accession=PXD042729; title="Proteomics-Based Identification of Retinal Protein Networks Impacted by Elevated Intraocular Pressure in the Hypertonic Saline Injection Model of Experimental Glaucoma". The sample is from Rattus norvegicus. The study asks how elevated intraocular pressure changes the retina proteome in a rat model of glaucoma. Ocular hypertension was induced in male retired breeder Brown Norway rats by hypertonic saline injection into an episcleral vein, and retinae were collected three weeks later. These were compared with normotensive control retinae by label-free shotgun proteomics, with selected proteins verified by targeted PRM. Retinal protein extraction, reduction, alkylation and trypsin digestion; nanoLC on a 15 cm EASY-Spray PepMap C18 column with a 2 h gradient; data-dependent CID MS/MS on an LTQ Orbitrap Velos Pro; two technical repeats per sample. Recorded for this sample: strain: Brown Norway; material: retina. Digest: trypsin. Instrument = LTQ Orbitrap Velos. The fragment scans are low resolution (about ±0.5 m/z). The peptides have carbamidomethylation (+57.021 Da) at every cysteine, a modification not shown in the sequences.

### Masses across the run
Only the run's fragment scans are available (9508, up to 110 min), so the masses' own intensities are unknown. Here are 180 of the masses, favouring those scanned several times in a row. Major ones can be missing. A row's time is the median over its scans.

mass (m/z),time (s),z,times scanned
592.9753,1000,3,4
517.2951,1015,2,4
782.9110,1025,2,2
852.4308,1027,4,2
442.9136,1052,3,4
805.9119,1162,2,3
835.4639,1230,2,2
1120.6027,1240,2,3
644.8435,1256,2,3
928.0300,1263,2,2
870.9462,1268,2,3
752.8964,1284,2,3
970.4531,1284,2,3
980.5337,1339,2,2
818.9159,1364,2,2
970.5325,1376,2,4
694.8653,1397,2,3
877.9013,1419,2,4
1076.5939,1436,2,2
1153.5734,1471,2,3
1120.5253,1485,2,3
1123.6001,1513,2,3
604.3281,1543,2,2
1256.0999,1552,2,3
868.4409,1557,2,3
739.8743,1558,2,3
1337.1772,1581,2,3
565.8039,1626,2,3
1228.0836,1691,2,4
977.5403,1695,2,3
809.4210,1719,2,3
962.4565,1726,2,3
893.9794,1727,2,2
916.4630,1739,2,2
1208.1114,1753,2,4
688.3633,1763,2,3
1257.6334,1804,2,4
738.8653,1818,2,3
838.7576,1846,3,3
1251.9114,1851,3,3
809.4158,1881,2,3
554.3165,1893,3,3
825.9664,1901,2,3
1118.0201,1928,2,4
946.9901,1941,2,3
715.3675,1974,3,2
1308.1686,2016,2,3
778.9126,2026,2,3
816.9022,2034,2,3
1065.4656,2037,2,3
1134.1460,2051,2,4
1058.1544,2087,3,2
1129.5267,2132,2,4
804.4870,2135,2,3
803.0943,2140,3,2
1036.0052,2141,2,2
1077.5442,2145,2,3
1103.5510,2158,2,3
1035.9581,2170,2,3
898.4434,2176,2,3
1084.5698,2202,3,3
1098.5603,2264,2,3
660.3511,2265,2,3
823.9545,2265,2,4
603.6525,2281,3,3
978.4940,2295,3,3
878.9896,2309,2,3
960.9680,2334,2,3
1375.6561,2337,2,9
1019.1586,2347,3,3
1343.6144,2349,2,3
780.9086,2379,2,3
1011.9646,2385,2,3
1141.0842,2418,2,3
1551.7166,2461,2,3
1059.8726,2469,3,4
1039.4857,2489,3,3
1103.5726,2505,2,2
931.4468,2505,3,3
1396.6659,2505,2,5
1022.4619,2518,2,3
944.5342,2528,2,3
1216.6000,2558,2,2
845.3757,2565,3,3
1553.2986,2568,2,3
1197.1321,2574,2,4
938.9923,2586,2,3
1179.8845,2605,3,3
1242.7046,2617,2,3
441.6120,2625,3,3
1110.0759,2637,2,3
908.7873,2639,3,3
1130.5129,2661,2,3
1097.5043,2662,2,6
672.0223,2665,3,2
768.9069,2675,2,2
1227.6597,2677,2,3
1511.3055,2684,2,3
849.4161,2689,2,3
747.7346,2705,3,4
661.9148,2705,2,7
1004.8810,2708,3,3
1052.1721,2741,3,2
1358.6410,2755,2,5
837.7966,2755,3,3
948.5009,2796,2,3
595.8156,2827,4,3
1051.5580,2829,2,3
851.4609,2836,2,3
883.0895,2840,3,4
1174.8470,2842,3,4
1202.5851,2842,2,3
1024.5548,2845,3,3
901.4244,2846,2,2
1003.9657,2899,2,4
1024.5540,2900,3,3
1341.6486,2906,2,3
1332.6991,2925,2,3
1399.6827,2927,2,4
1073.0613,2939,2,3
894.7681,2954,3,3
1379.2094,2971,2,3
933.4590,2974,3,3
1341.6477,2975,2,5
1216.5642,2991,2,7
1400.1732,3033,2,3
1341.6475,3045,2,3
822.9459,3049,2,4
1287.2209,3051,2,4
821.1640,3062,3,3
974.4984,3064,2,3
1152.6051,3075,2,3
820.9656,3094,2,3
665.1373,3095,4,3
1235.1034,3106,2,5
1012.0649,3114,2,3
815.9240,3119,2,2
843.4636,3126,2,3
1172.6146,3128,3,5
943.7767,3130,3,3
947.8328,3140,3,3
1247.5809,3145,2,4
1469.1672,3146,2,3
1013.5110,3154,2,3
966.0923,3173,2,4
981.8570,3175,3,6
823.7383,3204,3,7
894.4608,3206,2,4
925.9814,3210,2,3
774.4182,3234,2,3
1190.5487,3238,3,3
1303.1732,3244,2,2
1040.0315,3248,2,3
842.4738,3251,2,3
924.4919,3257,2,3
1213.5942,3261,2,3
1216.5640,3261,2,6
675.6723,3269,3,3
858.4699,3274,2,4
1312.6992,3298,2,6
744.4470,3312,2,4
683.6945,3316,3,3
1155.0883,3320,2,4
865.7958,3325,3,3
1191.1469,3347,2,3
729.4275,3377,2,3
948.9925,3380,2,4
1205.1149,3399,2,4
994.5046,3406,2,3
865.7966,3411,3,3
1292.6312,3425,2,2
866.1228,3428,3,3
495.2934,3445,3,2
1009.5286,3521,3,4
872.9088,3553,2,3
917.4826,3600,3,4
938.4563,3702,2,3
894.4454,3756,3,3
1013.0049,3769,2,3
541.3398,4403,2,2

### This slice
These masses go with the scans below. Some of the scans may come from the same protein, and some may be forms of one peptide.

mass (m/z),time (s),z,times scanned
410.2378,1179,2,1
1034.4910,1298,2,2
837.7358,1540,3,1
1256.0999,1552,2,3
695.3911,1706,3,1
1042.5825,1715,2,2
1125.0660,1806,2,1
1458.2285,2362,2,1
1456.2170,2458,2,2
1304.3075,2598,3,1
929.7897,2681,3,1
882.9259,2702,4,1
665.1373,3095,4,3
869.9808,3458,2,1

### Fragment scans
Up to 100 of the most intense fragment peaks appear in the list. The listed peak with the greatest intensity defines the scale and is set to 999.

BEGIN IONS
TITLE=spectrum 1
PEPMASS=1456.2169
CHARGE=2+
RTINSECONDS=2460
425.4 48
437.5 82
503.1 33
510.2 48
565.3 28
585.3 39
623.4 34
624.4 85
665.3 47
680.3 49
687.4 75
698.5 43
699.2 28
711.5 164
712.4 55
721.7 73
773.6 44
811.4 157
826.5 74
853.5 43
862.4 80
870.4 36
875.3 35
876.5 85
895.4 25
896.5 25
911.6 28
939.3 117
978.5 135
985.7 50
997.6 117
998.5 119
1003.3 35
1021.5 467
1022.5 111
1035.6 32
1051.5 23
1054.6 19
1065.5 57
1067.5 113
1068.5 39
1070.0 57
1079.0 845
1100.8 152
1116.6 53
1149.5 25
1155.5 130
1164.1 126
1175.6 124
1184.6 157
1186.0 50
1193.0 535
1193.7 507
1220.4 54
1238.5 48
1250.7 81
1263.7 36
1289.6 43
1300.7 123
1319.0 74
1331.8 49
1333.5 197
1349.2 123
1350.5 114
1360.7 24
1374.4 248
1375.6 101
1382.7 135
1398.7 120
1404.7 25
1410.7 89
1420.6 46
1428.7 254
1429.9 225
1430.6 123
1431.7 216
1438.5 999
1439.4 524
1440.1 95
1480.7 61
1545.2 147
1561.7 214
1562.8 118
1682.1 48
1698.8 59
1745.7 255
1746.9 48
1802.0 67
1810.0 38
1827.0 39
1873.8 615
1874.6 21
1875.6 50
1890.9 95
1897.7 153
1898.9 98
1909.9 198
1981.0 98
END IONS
Sequence: QSPVDIDTGTAQHDPSLQPLLICYDK
Match confidence: 0.99
Protein: Carbonic anhydrase 2 (Ca2, P27139)
Assignments:
- 425.4: y(3)+
- 585.3: y(4)+
- 698.5: y(5)+
- 811.4: y(6)+
- 1021.5: y(8)+
- 1149.5: y(9)+
- 1561.7: y(13)+
- 1698.8: y(14)+
- 1827.0: y(15)+
- 1897.7: y(16)+
- 1079.0: y(19)++
- 1193.0: y(21)++
- 1250.7: y(22)++
- 1350.5: b(13)+
- 1890.9: b(18)+
- 1164.1: b(22)++
- 680.3: y(5)-H2O+
- 1331.8: y(11)-H2O+
- 1428.7: y(12)-H2O+
- 1810.0: y(15)-NH3+
- 510.2: b(5)-NH3+
- 623.4: b(6)-NH3+
- 895.4: b(9)-H2O+
- 896.5: b(9)-NH3+
- 997.6: b(10)-NH3+
- 1067.5: b(11)-H2O+
- 1333.5: b(13)-NH3+
- 1745.7: b(17)-NH3+
- 1873.8: b(18)-NH3+
- 1022.5: y(8)+ isotope
- 1562.8: y(13)+ isotope
- 1874.6: b(18)-NH3+ isotope
- 1898.9: y(16)+ isotope

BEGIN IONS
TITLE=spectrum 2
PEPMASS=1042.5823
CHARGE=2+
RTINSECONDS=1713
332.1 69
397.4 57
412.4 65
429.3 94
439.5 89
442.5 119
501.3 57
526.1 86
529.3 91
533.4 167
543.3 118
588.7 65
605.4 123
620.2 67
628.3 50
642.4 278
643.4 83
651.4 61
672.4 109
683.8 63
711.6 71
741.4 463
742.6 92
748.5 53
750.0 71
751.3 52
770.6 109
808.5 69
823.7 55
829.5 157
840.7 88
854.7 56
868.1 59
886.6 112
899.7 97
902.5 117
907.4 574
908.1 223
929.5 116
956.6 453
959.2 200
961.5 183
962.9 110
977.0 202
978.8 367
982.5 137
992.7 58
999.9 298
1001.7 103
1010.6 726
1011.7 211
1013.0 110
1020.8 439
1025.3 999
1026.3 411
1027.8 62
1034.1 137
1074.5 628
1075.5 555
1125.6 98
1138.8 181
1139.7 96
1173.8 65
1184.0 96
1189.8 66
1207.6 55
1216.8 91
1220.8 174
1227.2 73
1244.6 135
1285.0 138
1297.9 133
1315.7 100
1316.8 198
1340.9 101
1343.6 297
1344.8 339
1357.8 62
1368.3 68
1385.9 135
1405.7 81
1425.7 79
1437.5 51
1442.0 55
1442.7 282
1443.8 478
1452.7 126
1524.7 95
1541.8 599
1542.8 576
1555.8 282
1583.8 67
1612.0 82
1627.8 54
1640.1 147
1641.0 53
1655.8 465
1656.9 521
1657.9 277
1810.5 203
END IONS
Sequence: GVDRTPYLGDVAVVVNPGKK
Match confidence: 0.99
Protein: Dihydropyrimidinase-related protein 5 (Dpysl5, Q9JHU0)
Assignments:
- 332.1: y(3)+
- 429.3: y(4)+
- 543.3: y(5)+
- 642.4: y(6)+
- 741.4: y(7)+
- 1010.6: y(10)+
- 1125.6: y(11)+
- 1555.8: y(15)+
- 1656.9: y(16)+
- 907.4: y(17)++
- 529.3: b(5)+
- 902.5: b(8)+
- 1074.5: b(10)+
- 1244.6: b(12)+
- 1343.6: b(13)+
- 672.4: b(13)++
- 1442.7: b(14)+
- 1541.8: b(15)+
- 1655.8: b(16)+
- 1425.7: b(14)-NH3+
- 1524.7: b(15)-NH3+
- 501.3: a(5)+
- 1315.7: a(13)+
- 1627.8: a(16)+
- 643.4: y(6)+ isotope
- 1011.7: y(10)+ isotope
- 1542.8: b(15)+ isotope
- 1657.9: y(16)+ isotope

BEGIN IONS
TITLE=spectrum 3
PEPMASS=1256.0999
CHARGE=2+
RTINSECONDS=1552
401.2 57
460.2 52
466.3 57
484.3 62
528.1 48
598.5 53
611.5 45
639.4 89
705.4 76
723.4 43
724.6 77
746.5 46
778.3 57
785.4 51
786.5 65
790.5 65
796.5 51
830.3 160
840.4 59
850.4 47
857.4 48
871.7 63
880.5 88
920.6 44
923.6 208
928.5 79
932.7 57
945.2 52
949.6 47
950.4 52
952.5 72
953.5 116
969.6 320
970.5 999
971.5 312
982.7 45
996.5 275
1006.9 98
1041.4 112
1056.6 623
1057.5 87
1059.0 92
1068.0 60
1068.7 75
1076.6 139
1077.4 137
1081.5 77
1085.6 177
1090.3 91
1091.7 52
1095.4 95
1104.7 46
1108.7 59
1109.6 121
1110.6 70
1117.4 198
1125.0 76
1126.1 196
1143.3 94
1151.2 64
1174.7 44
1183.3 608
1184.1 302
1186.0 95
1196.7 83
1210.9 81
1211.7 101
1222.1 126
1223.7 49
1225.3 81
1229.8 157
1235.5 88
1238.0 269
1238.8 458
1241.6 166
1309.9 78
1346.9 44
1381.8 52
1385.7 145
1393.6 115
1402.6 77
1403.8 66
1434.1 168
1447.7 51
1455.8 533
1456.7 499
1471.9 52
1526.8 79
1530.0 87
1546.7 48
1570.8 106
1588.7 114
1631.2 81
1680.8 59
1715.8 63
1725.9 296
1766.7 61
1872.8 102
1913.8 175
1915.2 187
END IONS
Sequence: LIQFHFHWGSSDGQGSEHTVNK
Match confidence: 0.99
Protein: Carbonic anhydrase 2 (Ca2, P27139)
Assignments:
- 598.5: y(5)+
- 1056.6: y(10)+
- 1588.7: y(15)+
- 1725.9: y(16)+
- 1143.3: y(20)++
- 639.4: b(5)+
- 786.5: b(6)+
- 923.6: b(7)+
- 1109.6: b(8)+
- 1455.8: b(12)+
- 1913.8: b(17)+
- 1076.6: b(19)++
- 1183.3: b(21)++
- 796.5: y(7)-H2O+
- 1241.6: y(12)-NH3+
- 1385.7: y(14)-NH3+
- 1570.8: y(15)-H2O+
- 996.5: y(18)-H2O++
- 484.3: b(4)-H2O+
- 1091.7: b(8)-H2O+
- 1680.8: b(15)-NH3+
- 611.5: a(5)+
- 1057.5: y(10)+ isotope
- 1110.6: b(8)+ isotope
- 1456.7: b(12)+ isotope

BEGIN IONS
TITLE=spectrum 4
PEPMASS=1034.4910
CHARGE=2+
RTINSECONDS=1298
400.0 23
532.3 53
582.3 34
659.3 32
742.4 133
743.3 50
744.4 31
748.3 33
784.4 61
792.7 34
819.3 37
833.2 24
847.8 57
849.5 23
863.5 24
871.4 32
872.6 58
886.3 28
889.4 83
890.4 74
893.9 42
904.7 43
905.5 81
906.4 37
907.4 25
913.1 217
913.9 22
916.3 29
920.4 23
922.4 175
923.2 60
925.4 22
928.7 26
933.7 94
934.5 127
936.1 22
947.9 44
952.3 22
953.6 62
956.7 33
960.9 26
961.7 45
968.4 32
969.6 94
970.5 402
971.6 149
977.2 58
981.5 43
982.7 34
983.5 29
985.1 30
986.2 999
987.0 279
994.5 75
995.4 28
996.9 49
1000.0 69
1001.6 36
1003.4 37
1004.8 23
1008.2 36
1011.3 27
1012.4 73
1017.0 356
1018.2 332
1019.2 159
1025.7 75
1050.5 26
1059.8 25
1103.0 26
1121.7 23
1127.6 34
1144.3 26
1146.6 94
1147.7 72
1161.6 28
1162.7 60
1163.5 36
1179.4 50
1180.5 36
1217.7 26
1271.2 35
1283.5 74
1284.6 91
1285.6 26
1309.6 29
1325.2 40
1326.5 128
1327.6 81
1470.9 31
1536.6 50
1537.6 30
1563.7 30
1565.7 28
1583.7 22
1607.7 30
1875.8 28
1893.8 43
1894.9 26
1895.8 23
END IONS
Sequence: SNGPENWHKEFPIANGDR
Match confidence: 0.99
Protein: Carbonic anhydrase 2 (Ca2, P27139)
Assignments:
- 532.3: y(5)+
- 742.4: y(7)+
- 889.4: y(8)+
- 1146.6: y(10)+
- 1283.5: y(11)+
- 1583.7: y(13)+
- 905.5: y(15)++
- 922.4: b(8)+
- 1050.5: b(9)+
- 1326.5: b(11)+
- 1607.7: b(14)+
- 1893.8: b(17)+
- 871.4: y(8)-H2O+
- 1565.7: y(13)-H2O+
- 582.3: b(6)-NH3+
- 1309.6: b(11)-NH3+
- 1875.8: b(17)-H2O+
- 743.3: y(7)+ isotope
- 923.2: b(8)+ isotope
- 1147.7: y(10)+ isotope
- 1327.6: b(11)+ isotope
- 1894.9: b(17)+ isotope

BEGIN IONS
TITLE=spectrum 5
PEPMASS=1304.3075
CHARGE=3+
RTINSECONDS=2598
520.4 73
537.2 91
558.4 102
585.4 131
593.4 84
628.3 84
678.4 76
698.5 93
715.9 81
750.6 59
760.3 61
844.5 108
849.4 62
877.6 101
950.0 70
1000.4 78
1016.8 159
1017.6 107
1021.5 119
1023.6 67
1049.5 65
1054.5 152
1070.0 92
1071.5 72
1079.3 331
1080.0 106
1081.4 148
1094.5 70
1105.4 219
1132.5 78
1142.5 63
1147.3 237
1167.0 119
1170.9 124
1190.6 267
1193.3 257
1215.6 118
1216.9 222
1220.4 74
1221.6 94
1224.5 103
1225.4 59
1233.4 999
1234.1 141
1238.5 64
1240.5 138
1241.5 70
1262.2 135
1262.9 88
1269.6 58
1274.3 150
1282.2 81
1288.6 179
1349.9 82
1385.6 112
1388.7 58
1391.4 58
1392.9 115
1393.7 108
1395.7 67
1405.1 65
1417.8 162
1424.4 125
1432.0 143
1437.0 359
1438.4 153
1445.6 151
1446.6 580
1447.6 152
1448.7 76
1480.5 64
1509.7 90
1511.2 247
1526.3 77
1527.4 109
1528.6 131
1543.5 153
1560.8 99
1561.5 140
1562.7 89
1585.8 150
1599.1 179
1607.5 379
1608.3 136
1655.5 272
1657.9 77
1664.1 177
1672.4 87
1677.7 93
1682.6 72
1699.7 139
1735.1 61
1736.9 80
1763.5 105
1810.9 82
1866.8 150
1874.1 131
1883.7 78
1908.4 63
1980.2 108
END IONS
Compared with scan 1, the neutral mass is about 999.48 Da heavier. The peaks in common include scan 1's y(4)+, y(5)+, y(8)+, y(19)++ and y(21)++. Shifted by that mass, divided by the ion's charge: scan 1's b(22)++ to 1664.1 (b(31)++ here).
Sequence: EFPIANGDRQSPVDIDTGTAQHDPSLQPLLICYDK
Match confidence: 0.90
Protein: Carbonic anhydrase 2 (Ca2, P27139)
Assignments:
- 585.4: y(4)+
- 698.5: y(5)+
- 1021.5: y(8)+
- 1262.9: y(10)+
- 1349.9: y(11)+
- 1446.6: y(12)+
- 1079.3: y(19)++
- 1193.3: y(21)++
- 1677.7: y(30)++
- 1142.5: y(31)+++
- 558.4: b(5)+
- 844.5: b(8)+
- 1000.4: b(9)+
- 1215.6: b(11)+
- 1233.4: b(23)++
- 1445.6: b(27)++
- 1607.5: b(30)++
- 1664.1: b(31)++
- 1132.5: y(9)-NH3+
- 1509.7: b(14)-NH3+
- 1736.9: b(16)-H2O+
- 1437.0: b(27)-H2O++
- 1735.1: b(32)-H2O++
- 1874.1: b(34)-H2O++
- 1447.6: y(12)+ isotope

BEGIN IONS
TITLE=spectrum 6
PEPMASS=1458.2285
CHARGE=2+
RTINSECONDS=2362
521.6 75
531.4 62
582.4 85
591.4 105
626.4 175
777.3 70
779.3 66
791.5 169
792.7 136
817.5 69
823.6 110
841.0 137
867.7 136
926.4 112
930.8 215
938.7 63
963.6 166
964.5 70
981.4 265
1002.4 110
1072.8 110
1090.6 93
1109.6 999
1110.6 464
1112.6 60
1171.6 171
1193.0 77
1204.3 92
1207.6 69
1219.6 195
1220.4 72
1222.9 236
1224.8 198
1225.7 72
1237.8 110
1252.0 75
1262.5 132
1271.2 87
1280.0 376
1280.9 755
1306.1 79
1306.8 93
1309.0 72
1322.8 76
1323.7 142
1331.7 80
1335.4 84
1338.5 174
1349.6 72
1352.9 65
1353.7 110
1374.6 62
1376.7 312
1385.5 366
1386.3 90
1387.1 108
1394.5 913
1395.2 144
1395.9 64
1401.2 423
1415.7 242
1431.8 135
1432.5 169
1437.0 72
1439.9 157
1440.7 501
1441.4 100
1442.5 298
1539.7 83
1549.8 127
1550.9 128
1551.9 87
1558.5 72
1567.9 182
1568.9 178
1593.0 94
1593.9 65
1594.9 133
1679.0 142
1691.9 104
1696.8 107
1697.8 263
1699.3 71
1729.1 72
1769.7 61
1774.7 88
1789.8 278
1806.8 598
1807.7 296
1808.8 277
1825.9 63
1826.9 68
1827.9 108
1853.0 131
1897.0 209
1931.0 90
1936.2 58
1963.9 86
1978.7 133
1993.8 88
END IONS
Sequence: KLNFNSEGEAEELMVDNWRPAQPLK
Match confidence: 0.90
Protein: Carbonic anhydrase 2 (Ca2, P27139)
Assignments:
- 1109.6: y(9)+
- 1224.8: y(10)+
- 1323.7: y(11)+
- 1567.9: y(13)+
- 1696.8: y(14)+
- 1825.9: y(15)+
- 1897.0: y(16)+
- 1280.9: y(22)++
- 1394.5: y(24)++
- 1090.6: b(10)+
- 1219.6: b(11)+
- 1691.9: b(15)+
- 1806.8: b(16)+
- 791.5: y(7)-H2O+
- 1306.8: y(11)-NH3+
- 1002.4: b(9)-NH3+
- 1331.7: b(12)-NH3+
- 1789.8: b(16)-NH3+
- 1385.5: b(24)++ or y(24)-H2O++
- 1110.6: y(9)+ isotope
- 1225.7: y(10)+ isotope
- 1568.9: y(13)+ isotope
- 1807.7: b(16)+ isotope
- 1826.9: y(15)+ isotope

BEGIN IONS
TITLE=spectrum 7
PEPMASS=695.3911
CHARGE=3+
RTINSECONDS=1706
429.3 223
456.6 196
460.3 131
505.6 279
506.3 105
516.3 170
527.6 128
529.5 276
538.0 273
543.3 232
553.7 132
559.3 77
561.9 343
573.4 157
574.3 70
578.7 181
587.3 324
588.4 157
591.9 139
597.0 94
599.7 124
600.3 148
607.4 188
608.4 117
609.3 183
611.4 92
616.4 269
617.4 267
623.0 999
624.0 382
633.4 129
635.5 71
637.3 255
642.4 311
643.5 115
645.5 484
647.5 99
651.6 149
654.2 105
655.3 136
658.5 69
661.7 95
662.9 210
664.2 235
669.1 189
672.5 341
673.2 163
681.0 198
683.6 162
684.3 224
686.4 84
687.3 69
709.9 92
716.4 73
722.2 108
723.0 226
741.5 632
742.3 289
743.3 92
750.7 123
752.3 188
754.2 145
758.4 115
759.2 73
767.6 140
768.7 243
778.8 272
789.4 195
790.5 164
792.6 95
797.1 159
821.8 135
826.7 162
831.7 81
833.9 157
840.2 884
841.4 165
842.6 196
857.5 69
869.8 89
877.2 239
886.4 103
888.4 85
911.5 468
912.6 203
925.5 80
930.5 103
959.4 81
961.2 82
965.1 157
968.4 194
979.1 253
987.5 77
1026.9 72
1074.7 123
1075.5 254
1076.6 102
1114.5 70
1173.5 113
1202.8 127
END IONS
The same neutral mass as scan 2, at another charge and at about the same time. Recurring here: that scan's b(10)+, b(13)++, y(4)+, y(5)+, y(6)+ and y(7)+.
Sequence: GVDRTPYLGDVAVVVNPGKK
Match confidence: 0.99
Protein: Dihydropyrimidinase-related protein 5 (Dpysl5, Q9JHU0)
Assignments:
- 429.3: y(4)+
- 543.3: y(5)+
- 642.4: y(6)+
- 741.5: y(7)+
- 840.2: y(8)+
- 911.5: y(9)+
- 591.9: y(12)++
- 789.4: b(7)+
- 959.4: b(9)+
- 1074.7: b(10)+
- 538.0: b(10)++
- 1173.5: b(11)+
- 587.3: b(11)++
- 623.0: b(12)++
- 672.5: b(13)++
- 722.2: b(14)++
- 877.2: b(17)++
- 643.5: y(6)+ isotope
- 742.3: y(7)+ isotope
- 912.6: y(9)+ isotope

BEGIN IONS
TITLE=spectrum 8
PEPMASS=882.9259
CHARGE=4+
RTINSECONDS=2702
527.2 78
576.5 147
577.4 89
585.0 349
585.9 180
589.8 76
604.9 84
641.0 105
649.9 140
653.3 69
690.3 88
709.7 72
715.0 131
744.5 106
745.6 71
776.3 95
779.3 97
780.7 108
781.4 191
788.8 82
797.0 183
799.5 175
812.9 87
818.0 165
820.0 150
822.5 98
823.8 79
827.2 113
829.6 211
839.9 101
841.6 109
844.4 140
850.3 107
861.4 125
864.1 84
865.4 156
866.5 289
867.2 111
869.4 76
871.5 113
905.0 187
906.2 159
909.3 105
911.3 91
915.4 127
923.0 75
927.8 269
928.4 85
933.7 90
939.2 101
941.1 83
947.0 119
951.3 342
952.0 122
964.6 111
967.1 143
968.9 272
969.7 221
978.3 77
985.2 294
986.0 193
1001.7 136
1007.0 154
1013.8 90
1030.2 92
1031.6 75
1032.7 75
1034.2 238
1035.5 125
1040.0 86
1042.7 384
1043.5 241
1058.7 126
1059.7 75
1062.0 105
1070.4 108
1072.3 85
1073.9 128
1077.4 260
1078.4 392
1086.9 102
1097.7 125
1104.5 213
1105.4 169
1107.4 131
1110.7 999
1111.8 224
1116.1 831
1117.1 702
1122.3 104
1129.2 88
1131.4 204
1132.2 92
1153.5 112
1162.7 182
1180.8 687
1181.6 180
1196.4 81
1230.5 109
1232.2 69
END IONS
Sequence: SIVNNGHSFNVEFDDSQDFAVLKEGPLSGSYR
Match confidence: 0.90
Protein: Carbonic anhydrase 2 (Ca2, P27139)
Assignments:
- 779.3: y(7)+
- 653.3: y(12)++
- 589.8: y(16)+++
- 985.2: y(18)++
- 1042.7: y(19)++
- 1116.1: y(20)++
- 1180.8: y(21)++
- 1070.4: b(10)+
- 585.0: b(11)++ or b(6)+

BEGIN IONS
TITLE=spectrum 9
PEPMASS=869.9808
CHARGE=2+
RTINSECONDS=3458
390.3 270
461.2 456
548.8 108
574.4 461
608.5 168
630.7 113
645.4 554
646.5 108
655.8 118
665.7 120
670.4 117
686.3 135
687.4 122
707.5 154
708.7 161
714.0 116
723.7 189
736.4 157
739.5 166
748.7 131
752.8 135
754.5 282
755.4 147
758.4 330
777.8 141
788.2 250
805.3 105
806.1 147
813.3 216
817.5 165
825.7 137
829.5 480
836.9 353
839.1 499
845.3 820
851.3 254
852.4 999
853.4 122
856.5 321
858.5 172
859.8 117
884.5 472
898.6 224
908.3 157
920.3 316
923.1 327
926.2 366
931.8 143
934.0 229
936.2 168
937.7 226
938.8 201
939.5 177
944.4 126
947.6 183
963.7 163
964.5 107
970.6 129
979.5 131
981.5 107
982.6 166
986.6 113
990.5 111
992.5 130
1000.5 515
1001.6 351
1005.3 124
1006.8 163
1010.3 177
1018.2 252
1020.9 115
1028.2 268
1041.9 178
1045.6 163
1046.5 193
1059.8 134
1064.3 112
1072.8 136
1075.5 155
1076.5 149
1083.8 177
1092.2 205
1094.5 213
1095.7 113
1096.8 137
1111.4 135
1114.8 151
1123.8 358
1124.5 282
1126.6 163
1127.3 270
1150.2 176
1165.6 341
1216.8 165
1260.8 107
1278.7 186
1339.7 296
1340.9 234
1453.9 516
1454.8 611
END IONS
Sequence: WVGGPEIELIAIATGGR
Match confidence: 0.99
Protein: T-complex protein 1 subunit epsilon (Cct5, Q68FQ0)
Assignments:
- 390.3: y(4)+
- 461.2: y(5)+
- 574.4: y(6)+
- 645.4: y(7)+
- 758.4: y(8)+
- 1000.5: y(10)+
- 1339.7: y(13)+
- 670.4: y(13)++
- 1453.9: y(15)+
- 739.5: b(7)+
- 981.5: b(9)+
- 1094.5: b(10)+
- 1165.6: b(11)+
- 1278.7: b(12)+
- 982.6: y(10)-H2O+
- 1260.8: b(12)-H2O+
- 646.5: y(7)+ isotope
- 1001.6: y(10)+ isotope
- 1340.9: y(13)+ isotope

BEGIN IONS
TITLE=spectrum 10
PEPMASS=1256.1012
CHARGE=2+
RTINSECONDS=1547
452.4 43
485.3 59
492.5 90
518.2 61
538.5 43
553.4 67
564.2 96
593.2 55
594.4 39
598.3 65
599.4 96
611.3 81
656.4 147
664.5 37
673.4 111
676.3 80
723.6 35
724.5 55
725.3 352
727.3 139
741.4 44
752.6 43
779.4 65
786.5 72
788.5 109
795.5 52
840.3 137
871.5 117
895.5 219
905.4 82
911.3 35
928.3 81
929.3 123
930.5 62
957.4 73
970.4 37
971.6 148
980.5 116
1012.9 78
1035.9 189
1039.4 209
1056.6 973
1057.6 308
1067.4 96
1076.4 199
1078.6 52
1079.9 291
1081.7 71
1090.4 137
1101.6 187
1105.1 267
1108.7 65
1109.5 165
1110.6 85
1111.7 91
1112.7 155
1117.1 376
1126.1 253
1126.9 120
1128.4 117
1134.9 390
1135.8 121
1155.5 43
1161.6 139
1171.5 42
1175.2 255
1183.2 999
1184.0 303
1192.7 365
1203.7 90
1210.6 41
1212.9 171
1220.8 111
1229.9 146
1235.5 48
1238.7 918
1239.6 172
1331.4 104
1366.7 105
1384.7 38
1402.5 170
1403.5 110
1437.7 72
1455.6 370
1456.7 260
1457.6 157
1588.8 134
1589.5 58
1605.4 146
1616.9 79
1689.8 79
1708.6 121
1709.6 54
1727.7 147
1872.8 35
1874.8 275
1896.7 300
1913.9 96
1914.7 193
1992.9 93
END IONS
The same precursor as scan 3 and at about the same time. Shared peaks include that scan's b(6)+, b(8)+, b(12)+, b(17)+, b(21)++, y(5)+, y(10)+ and y(15)+.
Sequence: LIQFHFHWGSSDGQGSEHTVNK
Match confidence: 0.99
Protein: Carbonic anhydrase 2 (Ca2, P27139)
Assignments:
- 598.3: y(5)+
- 727.3: y(6)+
- 871.5: y(8)+
- 1056.6: y(10)+
- 1171.5: y(11)+
- 673.4: y(13)++
- 1402.5: y(14)+
- 1588.8: y(15)+
- 1872.8: y(17)+
- 786.5: b(6)+
- 1109.5: b(8)+
- 1455.6: b(12)+
- 1913.9: b(17)+
- 957.4: b(17)++
- 1126.1: b(20)++
- 1183.2: b(21)++
- 1039.4: y(10)-NH3+
- 1384.7: y(14)-H2O+
- 1992.9: y(18)-NH3+
- 485.3: b(4)-NH3+
- 905.4: b(7)-H2O+
- 1235.5: b(10)-H2O+
- 1437.7: b(12)-H2O+
- 611.3: a(5)+
- 895.5: a(7)+
- 1081.7: a(8)+
- 1057.6: y(10)+ isotope
- 1110.6: b(8)+ isotope
- 1403.5: y(14)+ isotope
- 1456.7: b(12)+ isotope

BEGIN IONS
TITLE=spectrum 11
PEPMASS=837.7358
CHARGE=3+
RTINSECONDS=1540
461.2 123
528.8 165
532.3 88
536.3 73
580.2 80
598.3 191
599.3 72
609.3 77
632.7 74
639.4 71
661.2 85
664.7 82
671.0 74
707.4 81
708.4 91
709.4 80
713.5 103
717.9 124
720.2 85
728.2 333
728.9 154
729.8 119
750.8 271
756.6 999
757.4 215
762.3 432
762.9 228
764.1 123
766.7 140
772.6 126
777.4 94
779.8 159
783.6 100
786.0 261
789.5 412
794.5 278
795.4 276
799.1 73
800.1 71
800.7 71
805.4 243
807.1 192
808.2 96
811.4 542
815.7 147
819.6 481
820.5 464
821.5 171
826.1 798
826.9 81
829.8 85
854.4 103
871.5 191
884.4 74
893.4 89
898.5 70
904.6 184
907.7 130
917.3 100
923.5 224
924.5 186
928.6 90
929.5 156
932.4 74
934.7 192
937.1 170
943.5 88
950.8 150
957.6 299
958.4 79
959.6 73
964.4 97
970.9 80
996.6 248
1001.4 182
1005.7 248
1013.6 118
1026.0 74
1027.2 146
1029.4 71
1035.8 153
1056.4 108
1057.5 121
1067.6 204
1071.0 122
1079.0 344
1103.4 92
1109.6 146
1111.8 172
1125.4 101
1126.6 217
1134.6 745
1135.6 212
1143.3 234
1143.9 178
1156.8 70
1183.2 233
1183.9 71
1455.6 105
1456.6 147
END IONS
The same neutral mass as scan 3, in a different charge state and at about the same time. Shared peaks include that scan's b(5)+, b(7)+, b(8)+, b(12)+, b(21)++, y(5)+, y(10)+ and y(20)++.
Sequence: LIQFHFHWGSSDGQGSEHTVNK
Match confidence: 0.99
Protein: Carbonic anhydrase 2 (Ca2, P27139)
Assignments:
- 461.2: y(4)+
- 598.3: y(5)+
- 871.5: y(8)+
- 1056.4: y(10)+
- 937.1: y(17)++
- 1005.7: y(18)++
- 1079.0: y(19)++
- 1143.3: y(20)++
- 762.3: y(20)+++
- 639.4: b(5)+
- 923.5: b(7)+
- 1109.6: b(8)+
- 1455.6: b(12)+
- 728.2: b(12)++
- 957.6: b(17)++
- 1026.0: b(18)++
- 1183.2: b(21)++
- 789.5: b(21)+++
- 756.6: b(13)++ or y(20)-H2O+++
- 854.4: y(8)-NH3+ or y(16)-H2O++
- 599.3: y(5)+ isotope

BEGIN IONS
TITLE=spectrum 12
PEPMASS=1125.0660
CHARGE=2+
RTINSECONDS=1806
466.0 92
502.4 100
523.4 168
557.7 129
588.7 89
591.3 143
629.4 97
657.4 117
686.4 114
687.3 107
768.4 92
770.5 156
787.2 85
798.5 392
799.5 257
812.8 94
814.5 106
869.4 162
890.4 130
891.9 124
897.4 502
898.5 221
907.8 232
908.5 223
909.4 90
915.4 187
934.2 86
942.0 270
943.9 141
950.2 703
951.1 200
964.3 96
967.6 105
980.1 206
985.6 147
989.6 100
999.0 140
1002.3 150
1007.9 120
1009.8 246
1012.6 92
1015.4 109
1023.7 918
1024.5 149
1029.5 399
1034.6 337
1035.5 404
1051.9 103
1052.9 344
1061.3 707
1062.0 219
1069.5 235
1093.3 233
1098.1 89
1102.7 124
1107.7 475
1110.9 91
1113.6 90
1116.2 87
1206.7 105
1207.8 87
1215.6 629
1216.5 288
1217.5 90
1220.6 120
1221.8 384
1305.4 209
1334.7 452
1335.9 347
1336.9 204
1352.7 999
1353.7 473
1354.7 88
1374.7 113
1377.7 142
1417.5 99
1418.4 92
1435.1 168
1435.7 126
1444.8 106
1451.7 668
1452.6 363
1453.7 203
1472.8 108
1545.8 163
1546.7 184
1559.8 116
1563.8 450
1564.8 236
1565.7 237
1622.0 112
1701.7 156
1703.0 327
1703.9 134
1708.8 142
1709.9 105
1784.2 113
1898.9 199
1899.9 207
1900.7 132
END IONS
Sequence: YAAELHLVHWNTKYGDFGK
Match confidence: 0.99
Protein: Carbonic anhydrase 2 (Ca2, P27139)
Assignments:
- 523.4: y(5)+
- 686.4: y(6)+
- 814.5: y(7)+
- 915.4: y(8)+
- 1029.5: y(9)+
- 1215.6: y(10)+
- 1352.7: y(11)+
- 1451.7: y(12)+
- 1564.8: y(13)+
- 1701.7: y(14)+
- 798.5: b(7)+
- 897.4: b(8)+
- 1034.6: b(9)+
- 1220.6: b(10)+
- 1334.7: b(11)+
- 1435.7: b(12)+
- 1563.8: b(13)+
- 1898.9: b(16)+
- 950.2: b(16)++
- 1023.7: b(17)++
- 1545.8: b(13)-H2O+
- 1708.8: b(14)-H2O+
- 657.4: a(6)+
- 770.5: a(7)+
- 869.4: a(8)+
- 1116.2: precursor-H2O++
- 799.5: b(7)+ isotope
- 898.5: b(8)+ isotope
- 1216.5: y(10)+ isotope
- 1353.7: y(11)+ isotope
- 1452.6: y(12)+ isotope
- 1565.7: y(13)+ isotope
- 1709.9: b(14)-H2O+ isotope
- 1899.9: b(16)+ isotope

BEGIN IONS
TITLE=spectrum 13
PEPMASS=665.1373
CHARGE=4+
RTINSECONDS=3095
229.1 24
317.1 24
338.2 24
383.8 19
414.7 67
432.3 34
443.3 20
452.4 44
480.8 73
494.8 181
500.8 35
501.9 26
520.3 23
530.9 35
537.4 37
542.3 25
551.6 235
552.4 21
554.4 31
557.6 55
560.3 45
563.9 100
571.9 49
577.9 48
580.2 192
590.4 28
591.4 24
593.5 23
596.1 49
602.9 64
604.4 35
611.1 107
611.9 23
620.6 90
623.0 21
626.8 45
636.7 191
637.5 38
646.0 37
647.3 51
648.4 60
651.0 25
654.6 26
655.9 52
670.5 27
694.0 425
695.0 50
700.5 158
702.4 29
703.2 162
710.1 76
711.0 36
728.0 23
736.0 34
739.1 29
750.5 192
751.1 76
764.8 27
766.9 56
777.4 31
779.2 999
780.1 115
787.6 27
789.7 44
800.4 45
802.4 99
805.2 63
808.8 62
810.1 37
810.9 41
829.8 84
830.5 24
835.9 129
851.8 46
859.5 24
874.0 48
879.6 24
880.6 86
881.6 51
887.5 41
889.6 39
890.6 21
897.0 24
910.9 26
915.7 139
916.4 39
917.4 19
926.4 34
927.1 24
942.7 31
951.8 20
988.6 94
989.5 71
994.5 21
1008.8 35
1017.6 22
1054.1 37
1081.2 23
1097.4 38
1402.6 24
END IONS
Sequence: AVQHPDGLAVLGIFLKIGPASQGLQK
Match confidence: 0.90
Protein: Carbonic anhydrase 2 (Ca2, P27139)
Assignments:
- 563.9: y(11)++
- 620.6: y(12)++
- 694.0: y(13)++
- 750.5: y(14)++
- 779.2: y(15)++
- 835.9: y(16)++
- 648.4: b(6)+
- 889.6: b(9)+
- 988.6: b(10)+
- 580.2: b(12)++
- 636.7: b(13)++
- 915.7: b(18)++
- 611.1: b(18)+++
- 703.2: y(21)-H2O+++
- 800.4: b(8)-H2O+
- 494.8: b(10)++ or y(14)-H2O+++
- 551.6: b(11)++ or y(16)-H2O+++
- 890.6: b(9)+ isotope
- 989.5: b(10)+ isotope

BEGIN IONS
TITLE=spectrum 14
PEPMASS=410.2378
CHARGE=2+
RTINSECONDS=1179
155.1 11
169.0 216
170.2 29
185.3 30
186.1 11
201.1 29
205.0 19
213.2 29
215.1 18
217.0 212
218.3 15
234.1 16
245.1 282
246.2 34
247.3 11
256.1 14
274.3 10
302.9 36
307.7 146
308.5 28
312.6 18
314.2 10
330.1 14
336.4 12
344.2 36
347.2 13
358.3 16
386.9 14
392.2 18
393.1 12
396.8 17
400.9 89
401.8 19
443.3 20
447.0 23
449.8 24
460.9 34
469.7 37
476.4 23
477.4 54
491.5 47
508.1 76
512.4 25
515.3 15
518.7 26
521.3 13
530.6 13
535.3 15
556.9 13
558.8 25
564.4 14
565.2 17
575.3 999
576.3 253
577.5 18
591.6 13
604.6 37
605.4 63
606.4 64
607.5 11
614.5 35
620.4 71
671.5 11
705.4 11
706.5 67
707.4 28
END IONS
Sequence: LMVELSK
Match confidence: 0.65
Not ruled out: MLVELSK (prob. 0.05)
The fragments do not clearly separate these candidates.
Protein: T-complex protein 1 subunit epsilon (Cct5, Q68FQ0), if the peptide is right
Assignments for the first candidate:
- 476.4: y(4)+
- 575.3: y(5)+
- 706.5: y(6)+
- 245.1: b(2)+
- 344.2: b(3)+
- 217.0: a(2)+ or y(2)-NH3+
- 400.9: precursor-H2O++
- 576.3: y(5)+ isotope
- 707.4: y(6)+ isotope

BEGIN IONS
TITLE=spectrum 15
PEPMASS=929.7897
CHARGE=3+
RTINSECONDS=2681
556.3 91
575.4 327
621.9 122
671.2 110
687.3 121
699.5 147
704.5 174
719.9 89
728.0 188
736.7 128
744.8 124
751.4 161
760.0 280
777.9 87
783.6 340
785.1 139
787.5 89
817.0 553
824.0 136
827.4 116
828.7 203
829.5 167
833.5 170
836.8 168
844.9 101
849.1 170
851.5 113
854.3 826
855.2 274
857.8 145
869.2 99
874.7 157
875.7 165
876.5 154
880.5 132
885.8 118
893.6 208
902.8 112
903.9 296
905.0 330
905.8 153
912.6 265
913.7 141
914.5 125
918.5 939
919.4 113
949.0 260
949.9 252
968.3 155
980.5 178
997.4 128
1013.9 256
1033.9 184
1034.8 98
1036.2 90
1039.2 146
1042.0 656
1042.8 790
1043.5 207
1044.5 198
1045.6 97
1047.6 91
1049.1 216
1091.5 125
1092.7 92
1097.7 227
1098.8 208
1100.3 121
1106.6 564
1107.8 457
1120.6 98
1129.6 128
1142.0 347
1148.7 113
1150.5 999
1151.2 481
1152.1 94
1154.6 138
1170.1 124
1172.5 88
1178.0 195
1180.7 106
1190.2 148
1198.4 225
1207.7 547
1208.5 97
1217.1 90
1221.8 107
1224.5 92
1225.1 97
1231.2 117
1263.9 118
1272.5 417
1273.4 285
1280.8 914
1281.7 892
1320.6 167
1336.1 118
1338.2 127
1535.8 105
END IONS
Compared with scan 6, the neutral mass is about 128.10 Da lighter. The peaks in common include that scan's y(10)+ and y(22)++. Shifted by that mass: that scan's b(11)+ to 1091.5 (b(10)+ here).
Sequence: LNFNSEGEAEELMVDNWRPAQPLK
Match confidence: 0.99
Protein: Carbonic anhydrase 2 (Ca2, P27139)
Assignments:
- 556.3: y(5)+
- 1224.5: y(10)+
- 728.0: y(12)++
- 849.1: y(14)++
- 949.0: y(16)++
- 1042.0: y(18)++
- 1106.6: y(19)++
- 1150.5: y(20)++
- 1280.8: y(22)++
- 854.3: y(22)+++
- 1091.5: b(10)+
- 687.3: b(6)-H2O+

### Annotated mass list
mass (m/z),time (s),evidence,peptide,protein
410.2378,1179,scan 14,LMVELSK (uncertain),"Cct5, if the peptide is right"
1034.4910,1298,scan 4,SNGPENWHKEFPIANGDR,Ca2
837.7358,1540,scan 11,LIQFHFHWGSSDGQGSEHTVNK,Ca2
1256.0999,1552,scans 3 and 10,LIQFHFHWGSSDGQGSEHTVNK,Ca2
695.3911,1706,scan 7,GVDRTPYLGDVAVVVNPGKK,Dpysl5
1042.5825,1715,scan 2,GVDRTPYLGDVAVVVNPGKK,Dpysl5
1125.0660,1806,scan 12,YAAELHLVHWNTKYGDFGK,Ca2
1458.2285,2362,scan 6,KLNFNSEGEAEELMVDNWRPAQPLK,Ca2
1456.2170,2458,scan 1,QSPVDIDTGTAQHDPSLQPLLICYDK,Ca2
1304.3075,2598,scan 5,EFPIANGDRQSPVDIDTGTAQHDPSLQPLLICYDK,Ca2
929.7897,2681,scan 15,LNFNSEGEAEELMVDNWRPAQPLK,Ca2
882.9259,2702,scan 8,SIVNNGHSFNVEFDDSQDFAVLKEGPLSGSYR,Ca2
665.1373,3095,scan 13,AVQHPDGLAVLGIFLKIGPASQGLQK,Ca2
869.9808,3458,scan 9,WVGGPEIELIAIATGGR,Cct5

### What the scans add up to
- Scans 1, 3, 4, 5, 6, 8, 10, 11, 12, 13 and 15: 9 peptides of Carbonic anhydrase 2 (Ca2, P27139). These scans cover residues 10-53, 58-111, 114-158 and 227-251 of its 260 residues.